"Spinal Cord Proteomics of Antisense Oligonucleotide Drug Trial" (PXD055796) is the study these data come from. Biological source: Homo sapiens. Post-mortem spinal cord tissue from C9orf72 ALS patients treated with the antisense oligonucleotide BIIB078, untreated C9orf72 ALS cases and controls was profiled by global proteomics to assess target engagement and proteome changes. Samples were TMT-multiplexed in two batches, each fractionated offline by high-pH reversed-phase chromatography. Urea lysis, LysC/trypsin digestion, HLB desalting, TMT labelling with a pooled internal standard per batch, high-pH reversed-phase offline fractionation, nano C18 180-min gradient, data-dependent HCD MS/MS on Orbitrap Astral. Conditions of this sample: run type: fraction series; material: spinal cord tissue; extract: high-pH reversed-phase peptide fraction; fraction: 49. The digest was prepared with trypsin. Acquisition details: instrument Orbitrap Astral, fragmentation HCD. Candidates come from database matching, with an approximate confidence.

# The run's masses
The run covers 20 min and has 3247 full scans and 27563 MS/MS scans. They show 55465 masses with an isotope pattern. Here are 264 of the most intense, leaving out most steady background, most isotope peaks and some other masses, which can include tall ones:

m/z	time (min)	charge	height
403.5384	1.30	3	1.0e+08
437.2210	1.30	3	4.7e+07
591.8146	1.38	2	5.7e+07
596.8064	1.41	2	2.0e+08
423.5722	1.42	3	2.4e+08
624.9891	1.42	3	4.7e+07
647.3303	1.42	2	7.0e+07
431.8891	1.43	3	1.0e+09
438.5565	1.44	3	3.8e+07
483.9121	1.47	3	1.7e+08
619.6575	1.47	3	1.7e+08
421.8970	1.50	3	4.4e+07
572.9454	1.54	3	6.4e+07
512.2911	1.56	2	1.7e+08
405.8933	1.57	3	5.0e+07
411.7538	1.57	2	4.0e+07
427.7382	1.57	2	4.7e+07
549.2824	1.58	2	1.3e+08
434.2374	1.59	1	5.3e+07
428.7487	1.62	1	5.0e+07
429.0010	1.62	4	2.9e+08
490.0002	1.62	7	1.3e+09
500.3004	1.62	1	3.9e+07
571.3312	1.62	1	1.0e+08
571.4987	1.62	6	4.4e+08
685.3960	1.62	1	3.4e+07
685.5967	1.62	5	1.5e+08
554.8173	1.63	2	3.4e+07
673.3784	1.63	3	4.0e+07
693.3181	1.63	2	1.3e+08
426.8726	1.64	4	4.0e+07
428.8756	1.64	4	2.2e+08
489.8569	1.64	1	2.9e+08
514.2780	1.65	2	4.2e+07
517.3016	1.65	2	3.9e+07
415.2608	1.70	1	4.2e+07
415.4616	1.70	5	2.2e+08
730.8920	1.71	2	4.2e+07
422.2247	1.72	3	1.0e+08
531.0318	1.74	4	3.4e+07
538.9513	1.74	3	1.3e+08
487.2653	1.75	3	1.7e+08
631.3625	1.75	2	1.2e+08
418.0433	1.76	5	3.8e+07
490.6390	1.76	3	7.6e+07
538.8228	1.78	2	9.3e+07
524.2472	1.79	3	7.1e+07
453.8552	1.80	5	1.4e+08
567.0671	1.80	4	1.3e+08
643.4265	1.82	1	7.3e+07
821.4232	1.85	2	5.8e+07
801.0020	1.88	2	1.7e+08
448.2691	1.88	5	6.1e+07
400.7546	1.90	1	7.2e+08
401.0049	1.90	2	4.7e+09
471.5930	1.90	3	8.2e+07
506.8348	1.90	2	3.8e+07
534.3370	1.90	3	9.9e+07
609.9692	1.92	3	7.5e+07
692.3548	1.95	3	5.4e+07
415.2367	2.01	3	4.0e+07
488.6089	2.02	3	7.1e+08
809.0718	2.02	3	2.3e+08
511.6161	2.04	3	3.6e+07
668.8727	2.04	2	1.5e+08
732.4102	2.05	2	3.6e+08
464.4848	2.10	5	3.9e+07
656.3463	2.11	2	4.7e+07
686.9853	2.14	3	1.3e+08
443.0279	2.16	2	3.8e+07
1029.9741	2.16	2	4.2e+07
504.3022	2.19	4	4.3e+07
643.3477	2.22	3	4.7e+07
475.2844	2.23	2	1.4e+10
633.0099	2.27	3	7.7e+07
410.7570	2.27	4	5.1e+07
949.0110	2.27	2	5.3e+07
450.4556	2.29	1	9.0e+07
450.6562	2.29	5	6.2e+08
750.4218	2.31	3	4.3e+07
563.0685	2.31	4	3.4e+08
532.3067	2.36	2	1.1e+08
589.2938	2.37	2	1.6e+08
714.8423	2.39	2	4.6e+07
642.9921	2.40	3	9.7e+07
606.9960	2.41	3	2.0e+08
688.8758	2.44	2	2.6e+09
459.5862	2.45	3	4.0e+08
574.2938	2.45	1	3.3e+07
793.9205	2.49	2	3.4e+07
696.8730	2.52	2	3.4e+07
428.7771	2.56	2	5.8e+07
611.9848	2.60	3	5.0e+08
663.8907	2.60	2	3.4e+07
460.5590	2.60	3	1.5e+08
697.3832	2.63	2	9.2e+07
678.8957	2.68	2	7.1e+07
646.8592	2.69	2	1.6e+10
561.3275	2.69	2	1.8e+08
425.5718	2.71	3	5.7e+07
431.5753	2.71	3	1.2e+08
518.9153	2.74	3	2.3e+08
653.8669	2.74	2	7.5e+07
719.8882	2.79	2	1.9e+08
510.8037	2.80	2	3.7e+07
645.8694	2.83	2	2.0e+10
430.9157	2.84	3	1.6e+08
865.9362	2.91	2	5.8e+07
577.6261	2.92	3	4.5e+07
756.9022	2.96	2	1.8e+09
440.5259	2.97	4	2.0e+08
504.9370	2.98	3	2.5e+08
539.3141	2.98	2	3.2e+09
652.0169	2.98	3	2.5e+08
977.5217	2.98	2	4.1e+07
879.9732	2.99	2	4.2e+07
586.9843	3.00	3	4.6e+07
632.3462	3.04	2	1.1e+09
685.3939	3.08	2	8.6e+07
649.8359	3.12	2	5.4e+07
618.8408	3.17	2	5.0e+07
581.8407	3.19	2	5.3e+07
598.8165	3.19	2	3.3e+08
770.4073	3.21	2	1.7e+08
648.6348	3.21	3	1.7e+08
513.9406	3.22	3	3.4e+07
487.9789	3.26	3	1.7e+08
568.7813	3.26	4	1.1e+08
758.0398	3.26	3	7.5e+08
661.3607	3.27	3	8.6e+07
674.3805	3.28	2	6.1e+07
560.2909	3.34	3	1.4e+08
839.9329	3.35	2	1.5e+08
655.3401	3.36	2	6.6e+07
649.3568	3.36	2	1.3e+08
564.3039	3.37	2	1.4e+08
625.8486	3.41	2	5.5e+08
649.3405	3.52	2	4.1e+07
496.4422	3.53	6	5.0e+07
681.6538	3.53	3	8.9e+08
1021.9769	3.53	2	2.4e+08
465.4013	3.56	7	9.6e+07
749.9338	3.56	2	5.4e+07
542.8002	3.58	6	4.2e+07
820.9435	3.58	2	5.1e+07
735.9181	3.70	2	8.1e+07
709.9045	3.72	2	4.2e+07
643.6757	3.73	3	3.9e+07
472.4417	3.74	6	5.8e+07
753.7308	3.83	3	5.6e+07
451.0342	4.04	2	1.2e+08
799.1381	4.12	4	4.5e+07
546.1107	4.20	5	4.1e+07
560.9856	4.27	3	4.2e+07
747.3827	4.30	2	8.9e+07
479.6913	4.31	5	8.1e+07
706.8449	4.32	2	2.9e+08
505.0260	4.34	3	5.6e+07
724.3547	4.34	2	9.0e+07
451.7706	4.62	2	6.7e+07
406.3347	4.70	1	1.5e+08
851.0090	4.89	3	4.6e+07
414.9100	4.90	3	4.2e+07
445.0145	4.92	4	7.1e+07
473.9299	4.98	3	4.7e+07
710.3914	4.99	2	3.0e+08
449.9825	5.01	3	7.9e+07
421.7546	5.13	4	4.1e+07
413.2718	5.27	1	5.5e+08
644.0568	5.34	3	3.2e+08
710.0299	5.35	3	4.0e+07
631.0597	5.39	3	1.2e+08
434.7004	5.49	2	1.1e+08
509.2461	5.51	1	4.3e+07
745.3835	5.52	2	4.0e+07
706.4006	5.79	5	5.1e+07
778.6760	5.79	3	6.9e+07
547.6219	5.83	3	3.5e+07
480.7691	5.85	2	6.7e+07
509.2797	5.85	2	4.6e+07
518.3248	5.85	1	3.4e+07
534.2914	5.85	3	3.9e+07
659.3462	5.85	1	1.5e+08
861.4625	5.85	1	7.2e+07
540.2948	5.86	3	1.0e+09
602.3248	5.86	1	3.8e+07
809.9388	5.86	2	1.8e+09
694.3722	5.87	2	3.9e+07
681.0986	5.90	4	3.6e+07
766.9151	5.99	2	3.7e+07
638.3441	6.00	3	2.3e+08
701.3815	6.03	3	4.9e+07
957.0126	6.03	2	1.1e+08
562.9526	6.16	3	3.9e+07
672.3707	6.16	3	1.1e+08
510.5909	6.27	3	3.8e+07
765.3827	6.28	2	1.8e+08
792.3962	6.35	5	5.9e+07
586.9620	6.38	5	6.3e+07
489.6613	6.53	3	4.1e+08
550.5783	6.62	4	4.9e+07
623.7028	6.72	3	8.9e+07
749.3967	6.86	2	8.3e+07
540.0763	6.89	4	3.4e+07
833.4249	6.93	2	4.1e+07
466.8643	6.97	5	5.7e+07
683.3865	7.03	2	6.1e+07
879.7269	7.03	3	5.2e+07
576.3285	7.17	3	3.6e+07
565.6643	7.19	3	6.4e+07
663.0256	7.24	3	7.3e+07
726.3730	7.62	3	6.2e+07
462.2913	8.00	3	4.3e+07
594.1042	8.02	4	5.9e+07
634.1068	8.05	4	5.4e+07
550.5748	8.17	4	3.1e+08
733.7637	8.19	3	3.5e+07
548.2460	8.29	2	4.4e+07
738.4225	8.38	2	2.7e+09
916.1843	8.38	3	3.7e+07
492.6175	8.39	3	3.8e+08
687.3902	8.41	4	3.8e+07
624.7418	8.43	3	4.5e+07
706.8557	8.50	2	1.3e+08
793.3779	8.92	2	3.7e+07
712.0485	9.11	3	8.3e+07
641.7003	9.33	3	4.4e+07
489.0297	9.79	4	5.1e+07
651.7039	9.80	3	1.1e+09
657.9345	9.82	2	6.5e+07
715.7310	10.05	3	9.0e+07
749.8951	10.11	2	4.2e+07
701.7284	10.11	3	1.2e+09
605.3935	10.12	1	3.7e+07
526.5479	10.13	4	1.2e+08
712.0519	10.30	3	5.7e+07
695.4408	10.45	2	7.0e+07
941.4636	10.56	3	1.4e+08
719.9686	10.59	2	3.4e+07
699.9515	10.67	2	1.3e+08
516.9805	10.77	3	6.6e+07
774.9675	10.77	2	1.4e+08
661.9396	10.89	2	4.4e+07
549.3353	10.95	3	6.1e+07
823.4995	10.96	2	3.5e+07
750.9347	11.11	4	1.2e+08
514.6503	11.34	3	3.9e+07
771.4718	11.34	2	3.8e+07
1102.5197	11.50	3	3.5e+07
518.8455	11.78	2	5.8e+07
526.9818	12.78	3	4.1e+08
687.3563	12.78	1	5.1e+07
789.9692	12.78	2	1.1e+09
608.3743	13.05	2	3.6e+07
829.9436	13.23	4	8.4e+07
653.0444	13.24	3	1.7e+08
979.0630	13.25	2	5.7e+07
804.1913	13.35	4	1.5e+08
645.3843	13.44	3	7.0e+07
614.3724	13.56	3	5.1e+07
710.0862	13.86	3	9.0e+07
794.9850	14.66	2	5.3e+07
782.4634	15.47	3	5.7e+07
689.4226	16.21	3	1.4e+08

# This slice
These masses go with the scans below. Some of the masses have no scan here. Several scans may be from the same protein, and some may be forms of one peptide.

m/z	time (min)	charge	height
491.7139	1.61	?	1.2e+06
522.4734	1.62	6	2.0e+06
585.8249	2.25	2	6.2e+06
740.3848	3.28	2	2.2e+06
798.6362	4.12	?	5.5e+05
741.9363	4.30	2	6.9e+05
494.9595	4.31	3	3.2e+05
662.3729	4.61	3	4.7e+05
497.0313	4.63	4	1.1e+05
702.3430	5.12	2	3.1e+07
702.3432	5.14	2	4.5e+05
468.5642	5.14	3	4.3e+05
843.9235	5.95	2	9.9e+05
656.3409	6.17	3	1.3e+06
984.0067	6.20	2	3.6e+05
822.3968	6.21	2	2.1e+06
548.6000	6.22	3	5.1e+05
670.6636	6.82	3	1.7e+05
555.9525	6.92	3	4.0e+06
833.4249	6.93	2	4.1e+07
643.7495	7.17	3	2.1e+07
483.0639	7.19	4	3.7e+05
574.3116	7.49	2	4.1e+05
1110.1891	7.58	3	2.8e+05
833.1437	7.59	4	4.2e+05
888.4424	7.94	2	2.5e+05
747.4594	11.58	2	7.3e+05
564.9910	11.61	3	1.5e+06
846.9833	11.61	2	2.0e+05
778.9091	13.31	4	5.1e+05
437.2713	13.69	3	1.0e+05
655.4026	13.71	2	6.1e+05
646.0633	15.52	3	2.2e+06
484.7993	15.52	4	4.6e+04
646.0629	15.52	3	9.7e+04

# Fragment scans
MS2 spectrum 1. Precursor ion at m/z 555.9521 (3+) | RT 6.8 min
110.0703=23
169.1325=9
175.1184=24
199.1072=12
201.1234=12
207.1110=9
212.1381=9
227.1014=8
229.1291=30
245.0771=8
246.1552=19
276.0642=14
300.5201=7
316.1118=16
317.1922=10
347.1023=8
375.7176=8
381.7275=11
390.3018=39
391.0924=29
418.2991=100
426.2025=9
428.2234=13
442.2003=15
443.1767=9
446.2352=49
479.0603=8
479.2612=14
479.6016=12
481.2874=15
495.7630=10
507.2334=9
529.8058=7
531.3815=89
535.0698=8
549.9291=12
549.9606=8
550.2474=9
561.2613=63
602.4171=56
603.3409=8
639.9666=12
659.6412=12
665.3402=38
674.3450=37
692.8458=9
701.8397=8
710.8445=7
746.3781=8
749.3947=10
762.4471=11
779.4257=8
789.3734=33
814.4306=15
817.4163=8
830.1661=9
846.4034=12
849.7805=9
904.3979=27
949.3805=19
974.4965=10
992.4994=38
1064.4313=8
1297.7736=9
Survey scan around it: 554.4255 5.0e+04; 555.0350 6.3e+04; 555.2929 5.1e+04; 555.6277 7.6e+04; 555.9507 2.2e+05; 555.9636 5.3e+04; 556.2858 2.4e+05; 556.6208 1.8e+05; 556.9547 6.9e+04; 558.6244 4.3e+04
Proposed peptide: [TMTpro]-ILAC[Carbamidomethyl]DDLDEAAR, 0.99
Peak labels:
y1 175.1184
y2 246.1552
y3 317.1922
y4 446.2352
y5 561.2613
y6 674.3450
y7 789.3734
y8 904.3979
y9 1064.4313
b1 418.2991
b2 531.3815
b3 602.4171
b4 762.4471
b6 992.4994
y2-NH3 229.1291
y4-H2O 428.2234
b6-H2O 974.4965
a1 390.3018
internal DE 245.0771
internal C[Carbamidomethyl]D 276.0642
internal DEA 316.1118
internal AC[Carbamidomethyl]D 347.1023
internal C[Carbamidomethyl]DD 391.0924

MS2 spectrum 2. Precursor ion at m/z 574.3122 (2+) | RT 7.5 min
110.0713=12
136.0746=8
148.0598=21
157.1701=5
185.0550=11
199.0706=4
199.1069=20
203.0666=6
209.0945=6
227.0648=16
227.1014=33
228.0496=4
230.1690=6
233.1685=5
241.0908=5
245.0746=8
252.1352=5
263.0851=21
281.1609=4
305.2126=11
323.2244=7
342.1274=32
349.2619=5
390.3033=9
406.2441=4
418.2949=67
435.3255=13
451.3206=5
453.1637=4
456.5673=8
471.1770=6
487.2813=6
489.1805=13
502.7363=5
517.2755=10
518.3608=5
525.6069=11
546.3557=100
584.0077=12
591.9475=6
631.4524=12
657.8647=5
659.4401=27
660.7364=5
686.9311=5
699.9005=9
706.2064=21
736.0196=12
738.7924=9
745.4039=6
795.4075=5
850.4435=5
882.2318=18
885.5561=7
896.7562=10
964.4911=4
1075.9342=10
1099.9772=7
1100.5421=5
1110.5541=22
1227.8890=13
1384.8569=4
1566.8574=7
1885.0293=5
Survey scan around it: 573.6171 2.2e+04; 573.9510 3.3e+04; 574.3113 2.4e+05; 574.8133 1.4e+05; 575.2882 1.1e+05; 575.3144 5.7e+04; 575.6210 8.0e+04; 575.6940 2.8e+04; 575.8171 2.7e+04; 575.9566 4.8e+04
Proposed peptide: [TMTpro]-IQLPEDE, 0.98
Peak labels:
y1 148.0598
y2 263.0851
y4 489.1805
b1 418.2949
b2 546.3557
b3 659.4401
y2-H2O 245.0746
y4-H2O 471.1770
a1 390.3033
a2 518.3608
a3 631.4524
internal PED 342.1274
tag ion 305.2126

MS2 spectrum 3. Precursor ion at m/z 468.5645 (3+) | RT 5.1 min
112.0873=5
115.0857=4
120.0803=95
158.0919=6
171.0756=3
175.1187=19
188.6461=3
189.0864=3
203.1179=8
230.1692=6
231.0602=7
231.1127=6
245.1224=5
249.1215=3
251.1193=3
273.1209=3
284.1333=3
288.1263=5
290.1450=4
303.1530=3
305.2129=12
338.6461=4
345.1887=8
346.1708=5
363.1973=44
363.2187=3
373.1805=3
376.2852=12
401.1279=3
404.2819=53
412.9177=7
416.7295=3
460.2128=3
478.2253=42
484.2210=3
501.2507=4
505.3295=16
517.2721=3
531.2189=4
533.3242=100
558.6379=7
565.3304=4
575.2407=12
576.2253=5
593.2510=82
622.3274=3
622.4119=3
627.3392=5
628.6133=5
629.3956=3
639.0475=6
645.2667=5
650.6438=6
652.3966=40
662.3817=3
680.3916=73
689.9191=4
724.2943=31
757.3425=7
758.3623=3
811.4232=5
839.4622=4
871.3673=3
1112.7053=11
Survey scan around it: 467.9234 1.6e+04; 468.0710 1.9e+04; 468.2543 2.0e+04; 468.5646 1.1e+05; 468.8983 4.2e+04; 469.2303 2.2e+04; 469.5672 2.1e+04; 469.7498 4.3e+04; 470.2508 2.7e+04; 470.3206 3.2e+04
Proposed peptide: [TMTpro]-VEFMDDTSR, 0.99
Peak labels:
y1 175.1187
y3 363.1973
y4 478.2253
y5 593.2510
y6 724.2943
y7 871.3673
b1 404.2819
b2 533.3242
b3 680.3916
y1-NH3 158.0919
y2-NH3 245.1224
y3-H2O 345.1887
y3-NH3 346.1708
y4-H2O 460.2128
y5-H2O 575.2407
y5-NH3 576.2253
y5-H2O++ 288.1263
b3-H2O 662.3817
a1 376.2852
a2 505.3295
a3 652.3966
internal TS-H2O 171.0756
internal TS 189.0864
internal DD 231.0602
Imm-R-NH3 112.0873
Imm-F 120.0803
tag ion 305.2129

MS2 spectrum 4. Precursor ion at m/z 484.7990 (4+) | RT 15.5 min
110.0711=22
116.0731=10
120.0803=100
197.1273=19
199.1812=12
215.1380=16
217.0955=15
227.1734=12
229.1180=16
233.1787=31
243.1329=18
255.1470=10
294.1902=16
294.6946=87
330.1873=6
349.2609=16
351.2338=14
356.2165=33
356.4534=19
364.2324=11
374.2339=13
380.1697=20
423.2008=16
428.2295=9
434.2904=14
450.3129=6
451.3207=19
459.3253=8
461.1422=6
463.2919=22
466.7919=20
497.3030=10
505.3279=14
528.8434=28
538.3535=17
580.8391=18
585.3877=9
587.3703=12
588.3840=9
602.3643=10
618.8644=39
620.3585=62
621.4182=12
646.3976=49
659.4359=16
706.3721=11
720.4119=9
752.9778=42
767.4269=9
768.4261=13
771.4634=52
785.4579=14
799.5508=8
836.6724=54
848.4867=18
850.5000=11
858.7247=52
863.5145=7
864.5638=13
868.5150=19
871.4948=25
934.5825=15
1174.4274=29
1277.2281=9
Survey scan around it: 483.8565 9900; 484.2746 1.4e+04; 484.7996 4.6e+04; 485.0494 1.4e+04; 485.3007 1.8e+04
Proposed peptide: [TMTpro]-SLDFLIELLHK[TMTpro], 0.99
Peak labels:
y1 451.3207
y2 588.3840
y2++ 294.6946
y3++ 351.2338
y6++ 528.8434
y7++ 585.3877
b2 505.3279
b3 620.3585
b4 767.4269
y1-NH3 434.2904
y5-H2O++ 463.2919
internal LIE 356.2165
internal LLH 364.2324
Imm-H 110.0711
Imm-F 120.0803

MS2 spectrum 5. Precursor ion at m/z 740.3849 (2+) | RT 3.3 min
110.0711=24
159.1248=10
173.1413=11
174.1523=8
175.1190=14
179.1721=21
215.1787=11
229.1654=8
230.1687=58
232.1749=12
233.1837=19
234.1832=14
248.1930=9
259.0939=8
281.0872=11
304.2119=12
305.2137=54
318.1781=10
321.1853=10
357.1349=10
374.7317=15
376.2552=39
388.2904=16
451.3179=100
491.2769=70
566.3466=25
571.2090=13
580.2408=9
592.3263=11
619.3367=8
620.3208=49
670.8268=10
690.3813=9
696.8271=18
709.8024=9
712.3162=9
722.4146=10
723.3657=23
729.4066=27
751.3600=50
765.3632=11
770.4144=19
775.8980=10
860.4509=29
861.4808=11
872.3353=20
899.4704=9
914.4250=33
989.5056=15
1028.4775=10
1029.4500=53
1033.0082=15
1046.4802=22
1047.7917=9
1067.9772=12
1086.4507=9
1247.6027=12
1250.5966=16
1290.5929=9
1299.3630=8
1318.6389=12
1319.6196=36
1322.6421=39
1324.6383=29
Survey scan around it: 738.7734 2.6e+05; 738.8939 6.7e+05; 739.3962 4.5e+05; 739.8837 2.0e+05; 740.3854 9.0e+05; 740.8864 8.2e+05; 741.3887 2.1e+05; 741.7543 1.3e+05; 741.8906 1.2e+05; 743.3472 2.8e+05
Proposed peptide: [TMTpro]-ADEMYDK[TMTpro], 0.99
Peak labels:
y1 451.3179
y2 566.3466
y3 729.4066
y4 860.4509
b1 376.2552
b2 491.2769
b3 620.3208
b4 751.3600
b5 914.4250
b6 1029.4500
a3 592.3263
a4 723.3657
tag ion 305.2137

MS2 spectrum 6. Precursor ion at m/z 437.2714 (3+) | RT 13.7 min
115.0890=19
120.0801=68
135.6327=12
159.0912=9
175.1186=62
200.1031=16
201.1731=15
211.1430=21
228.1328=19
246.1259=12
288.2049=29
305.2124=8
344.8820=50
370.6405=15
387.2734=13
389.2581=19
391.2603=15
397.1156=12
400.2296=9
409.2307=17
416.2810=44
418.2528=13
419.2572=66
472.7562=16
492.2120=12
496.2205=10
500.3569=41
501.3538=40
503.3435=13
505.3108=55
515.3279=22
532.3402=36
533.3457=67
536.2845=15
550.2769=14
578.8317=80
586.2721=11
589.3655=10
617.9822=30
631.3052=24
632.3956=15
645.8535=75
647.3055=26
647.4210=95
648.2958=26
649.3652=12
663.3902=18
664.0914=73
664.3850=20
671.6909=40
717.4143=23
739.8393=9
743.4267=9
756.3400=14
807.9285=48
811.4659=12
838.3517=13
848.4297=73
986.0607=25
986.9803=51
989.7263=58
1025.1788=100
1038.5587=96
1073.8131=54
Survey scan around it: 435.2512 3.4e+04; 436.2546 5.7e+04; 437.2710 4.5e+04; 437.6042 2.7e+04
Proposed peptide: [TMTpro]-NLMFLVLR, 0.99
Peak labels:
y1 175.1186
y2 288.2049
y3 387.2734
y4 500.3569
y5 647.4210
b1 419.2572
b2 532.3402
b3 663.3902
a1 391.2603
Imm-F 120.0801
tag ion 305.2124

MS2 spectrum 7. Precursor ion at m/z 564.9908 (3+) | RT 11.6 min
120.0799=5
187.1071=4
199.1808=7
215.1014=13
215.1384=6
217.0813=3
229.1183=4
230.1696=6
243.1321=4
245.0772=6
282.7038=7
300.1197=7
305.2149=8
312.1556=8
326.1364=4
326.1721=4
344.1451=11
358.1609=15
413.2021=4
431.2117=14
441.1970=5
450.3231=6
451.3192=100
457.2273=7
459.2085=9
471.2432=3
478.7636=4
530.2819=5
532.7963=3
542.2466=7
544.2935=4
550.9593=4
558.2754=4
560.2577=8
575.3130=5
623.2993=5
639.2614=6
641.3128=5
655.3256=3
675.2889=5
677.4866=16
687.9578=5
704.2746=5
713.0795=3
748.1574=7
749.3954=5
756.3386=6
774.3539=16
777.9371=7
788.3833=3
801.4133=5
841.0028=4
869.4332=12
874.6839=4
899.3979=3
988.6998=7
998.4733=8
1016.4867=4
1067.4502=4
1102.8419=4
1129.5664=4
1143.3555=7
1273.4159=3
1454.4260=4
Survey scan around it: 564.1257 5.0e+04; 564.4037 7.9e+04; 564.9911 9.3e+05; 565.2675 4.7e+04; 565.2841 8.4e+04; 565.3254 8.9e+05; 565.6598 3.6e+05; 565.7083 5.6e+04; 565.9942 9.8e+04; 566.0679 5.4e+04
Proposed peptide: VDELTTDLEILK[TMTpro], 0.99
Peak labels:
y1 451.3192
y2++ 282.7038
y3 677.4866
b2 215.1014
b3 344.1451
b4 457.2273
b5 558.2754
b7 774.3539
b9 1016.4867
b10 1129.5664
b3-H2O 326.1364
b6-H2O 641.3128
b7-H2O 756.3386
b8-H2O 869.4332
b9-H2O 998.4733
a2 187.1071
a5 530.2819
internal LT 215.1384
internal TD 217.0813
internal DL 229.1183
internal EL 243.1321
internal DE 245.0772
internal DEL 358.1609
internal LTTD 431.2117
internal DELT 459.2085
internal DLEI 471.2432
tag ion 305.2149

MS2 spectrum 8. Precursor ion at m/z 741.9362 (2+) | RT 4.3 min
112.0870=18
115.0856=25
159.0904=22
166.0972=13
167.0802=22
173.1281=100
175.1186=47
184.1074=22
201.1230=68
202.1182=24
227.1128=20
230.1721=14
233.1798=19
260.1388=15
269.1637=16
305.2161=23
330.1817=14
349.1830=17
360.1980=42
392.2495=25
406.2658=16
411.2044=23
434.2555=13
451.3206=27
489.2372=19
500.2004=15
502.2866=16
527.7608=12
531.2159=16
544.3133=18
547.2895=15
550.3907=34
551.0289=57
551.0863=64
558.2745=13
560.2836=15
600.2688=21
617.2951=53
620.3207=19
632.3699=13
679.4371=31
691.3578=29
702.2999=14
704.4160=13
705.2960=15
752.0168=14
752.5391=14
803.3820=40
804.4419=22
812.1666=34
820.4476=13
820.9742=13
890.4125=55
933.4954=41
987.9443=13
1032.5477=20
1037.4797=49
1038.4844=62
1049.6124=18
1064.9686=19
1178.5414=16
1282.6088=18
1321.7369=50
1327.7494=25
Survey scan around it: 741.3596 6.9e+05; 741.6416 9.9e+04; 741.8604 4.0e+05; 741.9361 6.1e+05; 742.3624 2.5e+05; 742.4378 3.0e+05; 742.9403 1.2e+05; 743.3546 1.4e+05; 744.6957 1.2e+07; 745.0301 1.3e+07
Proposed peptide: [TMTpro]-EGEALEVK[TMTpro], 0.99
Peak labels:
y1 451.3206
y2 550.3907
y3 679.4371
y7 1049.6124
b1 434.2555
b3 620.3207
b4 691.3578
b5 804.4419
b6 933.4954
b7 1032.5477
a1 406.2658
tag ion 305.2161

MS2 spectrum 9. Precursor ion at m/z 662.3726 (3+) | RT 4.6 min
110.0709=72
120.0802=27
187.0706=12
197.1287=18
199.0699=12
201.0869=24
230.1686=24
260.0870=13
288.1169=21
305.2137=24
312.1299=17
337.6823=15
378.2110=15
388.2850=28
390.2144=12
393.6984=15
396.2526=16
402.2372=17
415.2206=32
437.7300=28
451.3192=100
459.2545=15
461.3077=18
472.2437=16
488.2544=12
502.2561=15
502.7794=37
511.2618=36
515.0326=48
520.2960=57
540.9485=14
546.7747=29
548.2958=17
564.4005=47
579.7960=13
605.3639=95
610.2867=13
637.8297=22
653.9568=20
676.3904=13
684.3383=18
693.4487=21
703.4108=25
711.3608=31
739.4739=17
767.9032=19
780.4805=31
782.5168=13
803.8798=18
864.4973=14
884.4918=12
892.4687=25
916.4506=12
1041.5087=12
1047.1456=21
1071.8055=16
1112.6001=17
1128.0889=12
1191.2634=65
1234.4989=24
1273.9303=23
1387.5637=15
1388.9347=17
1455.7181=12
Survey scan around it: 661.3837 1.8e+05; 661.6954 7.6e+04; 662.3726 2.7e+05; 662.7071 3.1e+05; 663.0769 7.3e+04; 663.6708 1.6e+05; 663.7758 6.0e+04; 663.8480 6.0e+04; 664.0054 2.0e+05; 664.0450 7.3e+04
Proposed peptide: K[TMTpro]GDSEAEALSEIK[TMTpro], 0.85 / [TMTpro]-KGDSEAEALSEIK[TMTpro], 0.10
The doubt is over which residue is modified.
Peak labels for the leading candidate:
y1 451.3192
y2 564.4005
y3 693.4487
y4 780.4805
b3 605.3639
b6 892.4687
b7++ 511.2618
b8++ 546.7747
b11++ 711.3608
b12++ 767.9032
b6-H2O++ 437.7300
b7-H2O++ 502.2561
b10-H2O++ 637.8297
internal GDS 260.0870
tag ion 305.2137

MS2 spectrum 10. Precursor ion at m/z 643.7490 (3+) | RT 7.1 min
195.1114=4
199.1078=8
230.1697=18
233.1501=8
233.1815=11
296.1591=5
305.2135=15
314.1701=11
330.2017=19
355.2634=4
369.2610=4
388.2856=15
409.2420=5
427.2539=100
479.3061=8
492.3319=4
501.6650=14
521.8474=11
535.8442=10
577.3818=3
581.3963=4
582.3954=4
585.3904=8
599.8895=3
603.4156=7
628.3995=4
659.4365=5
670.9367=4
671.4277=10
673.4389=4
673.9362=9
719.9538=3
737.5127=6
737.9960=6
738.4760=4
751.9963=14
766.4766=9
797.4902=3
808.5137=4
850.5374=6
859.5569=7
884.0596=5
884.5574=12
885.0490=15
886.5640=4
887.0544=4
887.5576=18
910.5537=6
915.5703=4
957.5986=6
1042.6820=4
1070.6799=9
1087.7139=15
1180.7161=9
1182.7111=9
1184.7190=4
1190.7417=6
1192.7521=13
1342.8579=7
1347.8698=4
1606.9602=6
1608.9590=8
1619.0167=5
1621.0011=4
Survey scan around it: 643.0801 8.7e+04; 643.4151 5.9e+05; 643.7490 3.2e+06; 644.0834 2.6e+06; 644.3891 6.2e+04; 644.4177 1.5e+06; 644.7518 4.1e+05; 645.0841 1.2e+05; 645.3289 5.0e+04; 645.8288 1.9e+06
Proposed peptide: [TMTpro]-K[TMTpro]YGLK[TMTpro]PPTL, 0.99
Peak labels:
y2 233.1501
y3 330.2017
y4 427.2539
y5 859.5569
b1 737.5127
b1++ 369.2610
b3 957.5986
b3++ 479.3061
b4 1070.6799
b4++ 535.8442
b5++ 751.9963
y4-H2O 409.2420
a4 1042.6820
internal PPT 296.1591
internal GLK[TMTpro] 603.4156
internal YGLK[TMTpro] 766.4766
tag ion 305.2135

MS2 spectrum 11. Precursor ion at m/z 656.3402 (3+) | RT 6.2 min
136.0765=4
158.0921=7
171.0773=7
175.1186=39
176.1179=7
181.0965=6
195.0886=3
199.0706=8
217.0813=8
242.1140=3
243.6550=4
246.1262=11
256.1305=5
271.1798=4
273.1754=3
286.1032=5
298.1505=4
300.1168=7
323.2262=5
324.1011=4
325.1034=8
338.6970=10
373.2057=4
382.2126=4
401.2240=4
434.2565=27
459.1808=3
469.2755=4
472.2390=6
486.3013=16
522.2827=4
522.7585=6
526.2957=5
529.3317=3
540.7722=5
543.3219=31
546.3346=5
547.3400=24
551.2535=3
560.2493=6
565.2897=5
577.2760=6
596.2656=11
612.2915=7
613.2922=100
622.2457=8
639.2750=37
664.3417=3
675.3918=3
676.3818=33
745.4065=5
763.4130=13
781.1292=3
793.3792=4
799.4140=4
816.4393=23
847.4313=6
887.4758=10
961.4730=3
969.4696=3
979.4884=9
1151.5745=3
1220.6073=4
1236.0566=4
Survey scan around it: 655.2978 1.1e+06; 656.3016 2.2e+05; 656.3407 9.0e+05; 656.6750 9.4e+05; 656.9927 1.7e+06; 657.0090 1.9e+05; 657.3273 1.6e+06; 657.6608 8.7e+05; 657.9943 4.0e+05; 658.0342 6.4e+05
Proposed peptide: [TMTpro]-EIESTDTAC[Carbamidomethyl]IGPTLR, 0.99
Peak labels:
y1 175.1186
y4 486.3013
y4++ 243.6550
y5 543.3219
y7 816.4393
y8 887.4758
b1 434.2565
b2 547.3400
b3 676.3818
b4 763.4130
b6 979.4884
b8 1151.5745
y1-NH3 158.0921
y4-NH3 469.2755
y5-NH3 526.2957
y7-NH3 799.4140
b2-H2O 529.3317
b4-H2O 745.4065
b6-H2O 961.4730
internal ES-H2O 199.0706
internal ES 217.0813
internal GPT 256.1305

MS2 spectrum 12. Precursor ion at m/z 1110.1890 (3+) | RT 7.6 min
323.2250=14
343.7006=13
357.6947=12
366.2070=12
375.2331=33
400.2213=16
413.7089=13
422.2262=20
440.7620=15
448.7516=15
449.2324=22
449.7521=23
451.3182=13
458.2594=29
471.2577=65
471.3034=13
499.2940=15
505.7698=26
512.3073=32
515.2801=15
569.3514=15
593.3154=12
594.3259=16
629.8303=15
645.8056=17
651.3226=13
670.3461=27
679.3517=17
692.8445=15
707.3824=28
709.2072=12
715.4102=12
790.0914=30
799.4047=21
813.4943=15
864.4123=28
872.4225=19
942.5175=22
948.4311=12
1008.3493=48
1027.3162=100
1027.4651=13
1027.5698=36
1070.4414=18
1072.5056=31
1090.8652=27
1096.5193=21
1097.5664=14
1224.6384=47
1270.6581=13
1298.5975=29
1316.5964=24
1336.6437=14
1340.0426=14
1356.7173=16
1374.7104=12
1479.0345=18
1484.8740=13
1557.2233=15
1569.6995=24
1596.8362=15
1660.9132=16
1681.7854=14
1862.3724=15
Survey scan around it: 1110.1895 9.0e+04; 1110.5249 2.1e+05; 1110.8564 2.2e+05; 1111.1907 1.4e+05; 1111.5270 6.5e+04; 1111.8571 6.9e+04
Proposed peptide: [TMTpro]-GHTNQ[Deamidated]VSRMTVDESGQLISC[Carbamidomethyl]SMDDTVR, 0.35 / [TMTpro]-GHTN[Deamidated]QVSRMTVDESGQLISC[Carbamidomethyl]SMDDTVR, 0.10
Peak labels for the leading candidate:
y3 375.2331
b2 499.2940
b4++ 357.6947
b8++ 593.3154
b13-NH3++ 872.4225

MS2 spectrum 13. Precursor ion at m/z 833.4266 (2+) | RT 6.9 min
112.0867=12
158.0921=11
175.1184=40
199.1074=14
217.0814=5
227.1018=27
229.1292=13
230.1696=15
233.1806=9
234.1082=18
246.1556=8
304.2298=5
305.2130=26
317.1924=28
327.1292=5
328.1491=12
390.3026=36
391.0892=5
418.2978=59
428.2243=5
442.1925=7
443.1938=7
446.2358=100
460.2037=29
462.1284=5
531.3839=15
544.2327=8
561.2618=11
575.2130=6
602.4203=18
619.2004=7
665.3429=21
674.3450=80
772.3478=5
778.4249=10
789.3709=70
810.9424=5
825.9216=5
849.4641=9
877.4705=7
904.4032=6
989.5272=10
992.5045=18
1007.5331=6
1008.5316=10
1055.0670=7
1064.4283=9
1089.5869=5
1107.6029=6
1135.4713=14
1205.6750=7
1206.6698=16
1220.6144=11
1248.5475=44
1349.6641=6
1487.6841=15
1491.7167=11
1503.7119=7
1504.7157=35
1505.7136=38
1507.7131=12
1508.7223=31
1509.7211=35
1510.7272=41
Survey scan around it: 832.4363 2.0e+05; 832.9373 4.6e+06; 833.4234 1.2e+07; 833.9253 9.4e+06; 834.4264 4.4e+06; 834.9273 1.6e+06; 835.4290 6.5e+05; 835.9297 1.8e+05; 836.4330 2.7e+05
The same neutral mass as scan 1, at another charge and at about the same time. Shared peaks include scan 1's y2, y3, y4, y5, y6, y7, y8 and y9.
Proposed peptide: [TMTpro]-ILAC[Carbamidomethyl]DDLDEAAR, 0.99
Peak labels:
y1 175.1184
y2 246.1556
y3 317.1924
y4 446.2358
y5 561.2618
y6 674.3450
y7 789.3709
y8 904.4032
y9 1064.4283
y10 1135.4713
y11 1248.5475
b1 418.2978
b2 531.3839
b3 602.4203
b5 877.4705
b6 992.5045
b8 1220.6144
b9 1349.6641
b11 1491.7167
y1-NH3 158.0921
y2-NH3 229.1292
y4-H2O 428.2243
y5-NH3 544.2327
y7-NH3 772.3478
a1 390.3026
internal C[Carbamidomethyl]DD 391.0892
internal AC[Carbamidomethyl]DD 462.1284
Imm-R-NH3 112.0867
tag ion 305.2130

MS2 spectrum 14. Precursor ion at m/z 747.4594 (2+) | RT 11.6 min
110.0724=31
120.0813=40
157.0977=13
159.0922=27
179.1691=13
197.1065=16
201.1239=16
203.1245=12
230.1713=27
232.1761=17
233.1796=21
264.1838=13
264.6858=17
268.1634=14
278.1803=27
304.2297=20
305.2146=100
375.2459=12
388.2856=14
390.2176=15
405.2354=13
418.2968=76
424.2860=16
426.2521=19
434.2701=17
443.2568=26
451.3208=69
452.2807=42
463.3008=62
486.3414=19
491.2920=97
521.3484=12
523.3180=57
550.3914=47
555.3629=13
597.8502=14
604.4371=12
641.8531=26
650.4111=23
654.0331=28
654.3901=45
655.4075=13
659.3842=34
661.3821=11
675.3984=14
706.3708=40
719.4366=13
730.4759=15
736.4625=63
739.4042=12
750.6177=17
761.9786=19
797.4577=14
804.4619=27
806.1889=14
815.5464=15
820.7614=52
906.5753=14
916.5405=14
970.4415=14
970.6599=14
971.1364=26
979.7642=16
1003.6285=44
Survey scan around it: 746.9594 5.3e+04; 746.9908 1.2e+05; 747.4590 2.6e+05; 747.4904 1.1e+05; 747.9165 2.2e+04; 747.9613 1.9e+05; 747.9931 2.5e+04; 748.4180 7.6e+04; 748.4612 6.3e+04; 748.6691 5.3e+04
Proposed peptide: [TMTpro]-WPAVWVK[TMTpro], 0.99
Peak labels:
y1 451.3208
y2 550.3914
y3 736.4625
y5 906.5753
y6 1003.6285
b1 491.2920
b3 659.3842
y3-NH3 719.4366
a1 463.3008
Imm-W 159.0922
tag ion 305.2146

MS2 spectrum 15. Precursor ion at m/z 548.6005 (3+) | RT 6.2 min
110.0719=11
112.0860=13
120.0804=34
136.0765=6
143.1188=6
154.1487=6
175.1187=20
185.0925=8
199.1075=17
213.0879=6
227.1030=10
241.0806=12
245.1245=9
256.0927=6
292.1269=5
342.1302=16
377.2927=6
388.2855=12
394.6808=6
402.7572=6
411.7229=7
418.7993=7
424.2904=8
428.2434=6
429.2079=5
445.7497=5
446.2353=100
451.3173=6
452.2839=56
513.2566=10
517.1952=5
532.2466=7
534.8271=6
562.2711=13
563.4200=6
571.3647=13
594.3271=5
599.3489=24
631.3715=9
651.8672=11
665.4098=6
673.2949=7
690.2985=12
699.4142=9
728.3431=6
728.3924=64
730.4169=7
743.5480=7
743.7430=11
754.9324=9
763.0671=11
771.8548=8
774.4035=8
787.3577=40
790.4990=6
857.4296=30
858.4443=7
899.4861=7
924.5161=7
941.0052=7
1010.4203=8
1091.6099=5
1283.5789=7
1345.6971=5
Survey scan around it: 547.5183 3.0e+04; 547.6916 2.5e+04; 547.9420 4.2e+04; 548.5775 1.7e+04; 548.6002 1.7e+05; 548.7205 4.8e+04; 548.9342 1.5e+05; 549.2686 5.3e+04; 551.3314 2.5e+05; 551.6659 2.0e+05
Proposed peptide: [TMTpro]-FFEEPEDPSSR, 0.99
Peak labels:
y1 175.1187
y4 446.2353
y6 690.2985
y7 787.3577
b1 452.2839
b2 599.3489
b3 728.3924
b4 857.4296
y2-NH3 245.1245
y4-NH3 429.2079
a1 424.2904
internal PS 185.0925
internal EP-CO 199.1075
internal DP 213.0879
internal EP 227.1030
internal PED 342.1302
Imm-R-NH3 112.0860
Imm-F 120.0804

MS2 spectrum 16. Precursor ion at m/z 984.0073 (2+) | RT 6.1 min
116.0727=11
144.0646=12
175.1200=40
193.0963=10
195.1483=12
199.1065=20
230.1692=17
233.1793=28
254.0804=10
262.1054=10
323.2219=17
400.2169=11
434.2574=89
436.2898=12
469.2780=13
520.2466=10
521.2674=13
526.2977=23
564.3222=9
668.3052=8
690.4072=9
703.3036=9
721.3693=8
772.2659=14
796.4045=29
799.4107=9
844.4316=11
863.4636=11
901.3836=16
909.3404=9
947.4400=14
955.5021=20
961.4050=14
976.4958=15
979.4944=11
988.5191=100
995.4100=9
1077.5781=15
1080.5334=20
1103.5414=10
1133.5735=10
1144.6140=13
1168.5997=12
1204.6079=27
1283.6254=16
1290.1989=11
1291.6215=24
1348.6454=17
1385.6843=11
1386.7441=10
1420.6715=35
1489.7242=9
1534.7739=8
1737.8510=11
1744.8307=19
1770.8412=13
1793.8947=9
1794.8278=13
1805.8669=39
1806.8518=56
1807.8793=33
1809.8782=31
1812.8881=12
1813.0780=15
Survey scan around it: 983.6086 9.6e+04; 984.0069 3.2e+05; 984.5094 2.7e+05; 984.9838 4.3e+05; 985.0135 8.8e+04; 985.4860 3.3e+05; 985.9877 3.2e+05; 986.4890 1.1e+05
The same neutral mass as scan 11, in a different charge state and at about the same time. Recurring here: that scan's b1, b6 and y1.
Proposed peptide: [TMTpro]-EIESTDTAC[Carbamidomethyl]IGPTLR, 0.99
Peak labels:
y1 175.1200
y9 988.5191
y10 1103.5414
y11 1204.6079
y12 1291.6215
y13 1420.6715
b1 434.2574
b6 979.4944
b7 1080.5334
y4-NH3 469.2780
y5-NH3 526.2977
y7-NH3 799.4107
y7-NH3++ 400.2169
b8-H2O 1133.5735

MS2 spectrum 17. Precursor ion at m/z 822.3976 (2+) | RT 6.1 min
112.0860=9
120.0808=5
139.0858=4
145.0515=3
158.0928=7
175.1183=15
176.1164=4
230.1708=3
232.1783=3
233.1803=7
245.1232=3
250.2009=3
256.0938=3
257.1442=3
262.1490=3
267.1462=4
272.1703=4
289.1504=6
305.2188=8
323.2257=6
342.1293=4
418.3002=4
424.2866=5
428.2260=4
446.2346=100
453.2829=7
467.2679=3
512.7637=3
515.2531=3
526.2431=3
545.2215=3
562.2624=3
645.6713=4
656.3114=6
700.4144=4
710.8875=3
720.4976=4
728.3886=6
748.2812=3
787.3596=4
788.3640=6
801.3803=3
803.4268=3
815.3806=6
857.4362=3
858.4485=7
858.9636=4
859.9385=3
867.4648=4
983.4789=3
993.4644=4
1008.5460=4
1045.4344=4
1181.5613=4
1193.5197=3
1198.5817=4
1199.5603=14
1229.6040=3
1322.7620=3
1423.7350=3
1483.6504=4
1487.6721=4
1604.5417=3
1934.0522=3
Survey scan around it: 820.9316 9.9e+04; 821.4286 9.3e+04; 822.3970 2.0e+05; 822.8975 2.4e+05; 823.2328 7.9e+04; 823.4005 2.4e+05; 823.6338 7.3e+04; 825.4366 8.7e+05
The same neutral mass as scan 15, in a different charge state and at about the same time. Recurring here: scan 15's b3, b4, y1, y4 and y7.
Proposed peptide: [TMTpro]-FFEEPEDPSSR, 0.99
Peak labels:
y1 175.1183
y2 262.1490
y4 446.2346
y7 787.3596
y9 1045.4344
b3 728.3886
b4 857.4362
b7 1198.5817
y1-NH3 158.0928
y2-NH3 245.1232
y4-H2O 428.2260
a1 424.2866
internal PED 342.1293
Imm-R-NH3 112.0860
Imm-F 120.0808

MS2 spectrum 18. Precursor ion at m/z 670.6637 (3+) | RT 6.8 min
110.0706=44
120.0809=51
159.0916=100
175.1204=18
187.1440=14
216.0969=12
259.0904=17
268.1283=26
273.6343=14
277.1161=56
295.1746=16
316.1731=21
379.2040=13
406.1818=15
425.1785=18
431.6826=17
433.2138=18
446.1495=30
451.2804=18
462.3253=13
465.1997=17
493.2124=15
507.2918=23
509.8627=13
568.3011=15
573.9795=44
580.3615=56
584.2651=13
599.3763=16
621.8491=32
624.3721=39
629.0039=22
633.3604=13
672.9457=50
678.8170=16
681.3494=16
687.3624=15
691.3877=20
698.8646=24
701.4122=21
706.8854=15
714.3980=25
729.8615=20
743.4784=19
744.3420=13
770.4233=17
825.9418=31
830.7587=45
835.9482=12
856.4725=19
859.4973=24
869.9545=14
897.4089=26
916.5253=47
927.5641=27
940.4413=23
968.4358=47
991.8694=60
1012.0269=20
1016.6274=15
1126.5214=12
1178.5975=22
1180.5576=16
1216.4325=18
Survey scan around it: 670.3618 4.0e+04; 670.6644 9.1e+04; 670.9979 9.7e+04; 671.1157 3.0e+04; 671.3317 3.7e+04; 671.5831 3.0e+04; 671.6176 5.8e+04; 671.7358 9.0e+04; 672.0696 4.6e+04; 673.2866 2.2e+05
Proposed peptide: [TMTpro]-M[Oxidation]NESDAWFEEK[TMTpro], 0.90
Peak labels:
y2 580.3615
y4 856.4725
b5 897.4089
b6 968.4358
y3-H2O 691.3877
a6 940.4413
Imm-F 120.0809
Imm-W 159.0916

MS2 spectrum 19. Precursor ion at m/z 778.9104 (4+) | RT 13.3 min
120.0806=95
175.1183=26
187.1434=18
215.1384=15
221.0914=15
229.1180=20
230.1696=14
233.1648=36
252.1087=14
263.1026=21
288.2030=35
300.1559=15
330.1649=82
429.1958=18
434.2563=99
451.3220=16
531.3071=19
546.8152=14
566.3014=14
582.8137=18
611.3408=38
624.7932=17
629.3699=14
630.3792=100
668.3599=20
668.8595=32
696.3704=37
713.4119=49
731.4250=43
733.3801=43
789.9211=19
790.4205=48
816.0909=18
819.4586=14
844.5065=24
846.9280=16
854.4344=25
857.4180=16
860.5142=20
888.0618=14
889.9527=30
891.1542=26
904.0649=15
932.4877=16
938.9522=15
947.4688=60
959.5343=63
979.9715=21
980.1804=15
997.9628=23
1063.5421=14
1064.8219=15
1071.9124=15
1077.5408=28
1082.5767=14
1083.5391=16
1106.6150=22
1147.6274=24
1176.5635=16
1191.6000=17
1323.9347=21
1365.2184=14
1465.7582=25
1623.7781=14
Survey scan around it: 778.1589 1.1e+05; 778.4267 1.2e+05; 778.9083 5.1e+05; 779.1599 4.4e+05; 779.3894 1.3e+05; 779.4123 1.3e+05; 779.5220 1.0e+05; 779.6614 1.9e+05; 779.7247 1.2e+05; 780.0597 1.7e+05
Proposed peptide: [TMTpro]-EPVTLDFLDAELEDENK[TMTpro]EEIR, 0.99
Peak labels:
y1 175.1183
y2 288.2030
y6++ 546.8152
y7++ 611.3408
y8++ 668.8595
y9 1465.7582
y9++ 733.3801
y10++ 789.9211
y11++ 854.4344
y12++ 889.9527
y13++ 947.4688
y15++ 1077.5408
y17++ 1191.6000
b1 434.2563
b2 531.3071
b3 630.3792
b4 731.4250
b5 844.5065
b6 959.5343
b7 1106.6150
y13-NH3++ 938.9522
b4-H2O 713.4119
internal TL-CO 187.1434
internal TL 215.1384
internal LD 229.1180
internal DF 263.1026
internal LDA 300.1559
internal TLD 330.1649
internal LDAE 429.1958
Imm-F 120.0806

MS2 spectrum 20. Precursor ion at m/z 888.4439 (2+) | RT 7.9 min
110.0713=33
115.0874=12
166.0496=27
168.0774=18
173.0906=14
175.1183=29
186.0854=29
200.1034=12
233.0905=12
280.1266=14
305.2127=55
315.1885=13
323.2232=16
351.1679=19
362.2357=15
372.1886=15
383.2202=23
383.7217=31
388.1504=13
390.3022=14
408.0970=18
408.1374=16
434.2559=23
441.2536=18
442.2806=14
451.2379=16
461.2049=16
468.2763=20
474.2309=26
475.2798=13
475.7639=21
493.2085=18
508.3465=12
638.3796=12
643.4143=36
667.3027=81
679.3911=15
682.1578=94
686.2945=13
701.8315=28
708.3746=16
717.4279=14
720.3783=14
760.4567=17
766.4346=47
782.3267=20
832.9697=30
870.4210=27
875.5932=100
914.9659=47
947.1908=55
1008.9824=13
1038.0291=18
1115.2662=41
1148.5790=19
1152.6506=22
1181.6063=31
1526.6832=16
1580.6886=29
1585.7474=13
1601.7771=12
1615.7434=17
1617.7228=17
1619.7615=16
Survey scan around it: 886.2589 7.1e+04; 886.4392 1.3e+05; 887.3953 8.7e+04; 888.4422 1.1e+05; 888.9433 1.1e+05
Proposed peptide: [TMTpro]-YLGQLDDSEFER, 0.90
Peak labels:
y1 175.1183
y5 667.3027
y6 782.3267
b1 468.2763
b3 638.3796
b4 766.4346
b11 1601.7771
tag ion 305.2127

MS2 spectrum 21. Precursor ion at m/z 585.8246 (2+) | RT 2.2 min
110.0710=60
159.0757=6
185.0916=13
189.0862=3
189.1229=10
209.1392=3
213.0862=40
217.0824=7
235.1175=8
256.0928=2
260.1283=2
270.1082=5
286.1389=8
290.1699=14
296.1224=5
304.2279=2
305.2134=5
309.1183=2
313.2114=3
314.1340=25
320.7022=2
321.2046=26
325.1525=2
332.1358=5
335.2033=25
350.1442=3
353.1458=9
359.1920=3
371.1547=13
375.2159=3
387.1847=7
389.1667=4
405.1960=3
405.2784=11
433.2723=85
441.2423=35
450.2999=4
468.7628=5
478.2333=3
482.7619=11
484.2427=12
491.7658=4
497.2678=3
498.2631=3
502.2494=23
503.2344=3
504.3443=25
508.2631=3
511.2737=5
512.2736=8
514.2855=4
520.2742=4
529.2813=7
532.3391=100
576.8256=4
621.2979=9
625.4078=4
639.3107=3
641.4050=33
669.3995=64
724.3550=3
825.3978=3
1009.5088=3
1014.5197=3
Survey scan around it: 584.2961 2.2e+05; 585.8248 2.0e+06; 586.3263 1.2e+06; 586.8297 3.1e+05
Proposed peptide: [TMTpro]-QVHPDTGI, 0.99
Peak labels:
y2 189.1229
y3 290.1699
y4 405.1960
y5 502.2494
y6 639.3107
b1 433.2723
b2 532.3391
b3 669.3995
b5++ 441.2423
b6++ 491.7658
b7++ 520.2742
y4-H2O 387.1847
y5-H2O 484.2427
y6-H2O 621.2979
b4-NH3++ 375.2159
b6-H2O++ 482.7619
b7-H2O++ 511.2737
a1 405.2784
a2 504.3443
a3 641.4050
internal TG 159.0757
internal PD-CO 185.0916
internal DT-CO 189.0862
internal PD 213.0862
internal DT 217.0824
internal HP 235.1175
internal PDT-H2O 296.1224
internal PDT 314.1340
internal HPD 350.1442
internal PDTG 371.1547
Imm-H 110.0710
tag ion 305.2134

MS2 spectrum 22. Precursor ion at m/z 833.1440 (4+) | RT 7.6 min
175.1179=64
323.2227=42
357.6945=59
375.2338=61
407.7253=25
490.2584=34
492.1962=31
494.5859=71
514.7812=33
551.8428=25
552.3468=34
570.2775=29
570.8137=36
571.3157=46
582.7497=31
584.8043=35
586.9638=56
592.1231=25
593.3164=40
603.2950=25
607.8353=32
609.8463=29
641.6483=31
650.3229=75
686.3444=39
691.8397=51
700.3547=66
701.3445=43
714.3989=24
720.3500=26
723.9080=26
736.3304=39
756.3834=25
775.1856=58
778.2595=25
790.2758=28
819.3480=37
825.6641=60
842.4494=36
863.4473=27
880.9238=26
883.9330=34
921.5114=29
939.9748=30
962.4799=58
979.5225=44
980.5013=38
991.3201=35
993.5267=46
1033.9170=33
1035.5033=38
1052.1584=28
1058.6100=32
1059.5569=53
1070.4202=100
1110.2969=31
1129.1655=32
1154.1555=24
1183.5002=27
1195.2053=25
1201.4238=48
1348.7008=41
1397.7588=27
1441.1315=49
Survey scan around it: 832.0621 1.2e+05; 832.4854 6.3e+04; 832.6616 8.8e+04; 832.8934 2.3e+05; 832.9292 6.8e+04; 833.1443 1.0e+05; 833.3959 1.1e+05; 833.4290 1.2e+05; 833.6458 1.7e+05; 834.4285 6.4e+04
Proposed peptide: [TMTpro]-GHTNQ[Deamidated]VSRMTVDESGQLISC[Carbamidomethyl]SMDDTVR at M+1, 0.50 / [TMTpro]-GHTN[Deamidated]QVSRMTVDESGQLISC[Carbamidomethyl]SMDDTVR at M+1, 0.35
Peak labels for the leading candidate:
y1 175.1179
y3 375.2338
y4 490.2584
y6 736.3304
y8++ 492.1962
y9 1070.4202
y10 1183.5002
b4++ 357.6945
b8++ 593.3164
b13++ 880.9238
b26+++ 1052.1584
b8-NH3++ 584.8043
b9-NH3++ 650.3229
b10-H2O++ 700.3547

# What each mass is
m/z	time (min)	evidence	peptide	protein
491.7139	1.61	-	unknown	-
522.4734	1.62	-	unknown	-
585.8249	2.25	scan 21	[TMTpro]-QVHPDTGI	H2BC26 (or a close relative)
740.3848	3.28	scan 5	[TMTpro]-ADEMYDK[TMTpro]	TOMM70
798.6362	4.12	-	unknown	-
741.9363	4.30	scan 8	[TMTpro]-EGEALEVK[TMTpro]	TOMM70
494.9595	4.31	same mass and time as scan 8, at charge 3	[TMTpro]-EGEALEVK[TMTpro]	TOMM70
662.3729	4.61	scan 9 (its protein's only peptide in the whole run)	K[TMTpro]GDSEAEALSEIK[TMTpro] (site uncertain)	FKBP15 (rests on one peptide)
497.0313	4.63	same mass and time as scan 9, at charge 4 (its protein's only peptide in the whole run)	K[TMTpro]GDSEAEALSEIK[TMTpro] (site uncertain)	FKBP15 (rests on one peptide)
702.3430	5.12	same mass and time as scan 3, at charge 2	[TMTpro]-VEFMDDTSR	RPS28
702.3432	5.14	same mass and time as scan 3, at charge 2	[TMTpro]-VEFMDDTSR	RPS28
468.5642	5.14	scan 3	[TMTpro]-VEFMDDTSR	RPS28
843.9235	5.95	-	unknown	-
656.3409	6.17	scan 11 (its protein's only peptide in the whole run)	[TMTpro]-EIESTDTAC[Carbamidomethyl]IGPTLR	EXOC6B (rests on one peptide)
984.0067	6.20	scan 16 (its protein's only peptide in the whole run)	[TMTpro]-EIESTDTAC[Carbamidomethyl]IGPTLR	EXOC6B (rests on one peptide)
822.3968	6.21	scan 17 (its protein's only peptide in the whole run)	[TMTpro]-FFEEPEDPSSR	PPP2R2D (rests on one peptide)
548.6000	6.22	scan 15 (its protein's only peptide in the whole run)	[TMTpro]-FFEEPEDPSSR	PPP2R2D (rests on one peptide)
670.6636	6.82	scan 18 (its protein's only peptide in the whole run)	[TMTpro]-M[Oxidation]NESDAWFEEK[TMTpro]	SNX2 (rests on one peptide)
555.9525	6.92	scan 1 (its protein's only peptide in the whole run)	[TMTpro]-ILAC[Carbamidomethyl]DDLDEAAR	SUCLA2 (rests on one peptide)
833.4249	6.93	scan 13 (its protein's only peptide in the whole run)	[TMTpro]-ILAC[Carbamidomethyl]DDLDEAAR	SUCLA2 (rests on one peptide)
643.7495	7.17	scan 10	[TMTpro]-K[TMTpro]YGLK[TMTpro]PPTL	TOMM70
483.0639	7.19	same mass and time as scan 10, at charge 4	[TMTpro]-K[TMTpro]YGLK[TMTpro]PPTL	TOMM70
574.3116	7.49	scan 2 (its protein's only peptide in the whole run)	[TMTpro]-IQLPEDE	NDUFB11 (rests on one peptide)
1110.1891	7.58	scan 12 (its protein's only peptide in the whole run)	[TMTpro]-GHTNQ[Deamidated]VSRMTVDESGQLISC[Carbamidomethyl]SMDDTVR (only a guess)	WDR1, if the peptide is right (rests on one peptide)
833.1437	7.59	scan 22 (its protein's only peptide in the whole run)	[TMTpro]-GHTNQ[Deamidated]VSRMTVDESGQLISC[Carbamidomethyl]SMDDTVR at M+1 (uncertain)	WDR1 (rests on one peptide)
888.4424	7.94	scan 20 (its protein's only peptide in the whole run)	[TMTpro]-YLGQLDDSEFER	GUCD1 (rests on one peptide)
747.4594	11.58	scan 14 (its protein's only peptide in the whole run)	[TMTpro]-WPAVWVK[TMTpro]	SERINC3 (rests on one peptide)
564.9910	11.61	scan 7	VDELTTDLEILK[TMTpro]	DCTN1
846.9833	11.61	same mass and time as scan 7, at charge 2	VDELTTDLEILK[TMTpro]	DCTN1
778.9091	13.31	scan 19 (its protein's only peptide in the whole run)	[TMTpro]-EPVTLDFLDAELEDENK[TMTpro]EEIR	CACNA2D2 (rests on one peptide)
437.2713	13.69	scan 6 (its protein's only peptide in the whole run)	[TMTpro]-NLMFLVLR	NARS1 (rests on one peptide)
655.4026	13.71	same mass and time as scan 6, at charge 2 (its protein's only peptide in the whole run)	[TMTpro]-NLMFLVLR	NARS1 (rests on one peptide)
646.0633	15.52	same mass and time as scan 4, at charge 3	[TMTpro]-SLDFLIELLHK[TMTpro]	DCTN1
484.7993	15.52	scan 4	[TMTpro]-SLDFLIELLHK[TMTpro]	DCTN1
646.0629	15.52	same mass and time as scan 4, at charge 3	[TMTpro]-SLDFLIELLHK[TMTpro]	DCTN1

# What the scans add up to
- Scans 4 and 7: 2 peptides of Dynactin subunit 1 (DCTN1, Q14203). These scans cover residues 332-343 and 698-708 of its 1278 residues.
- Scans 5, 8 and 10: 3 peptides of Mitochondrial import receptor subunit TOM70 (TOMM70, O94826). These scans cover residues 286-293, 495-501 and 600-608 of its 608 residues.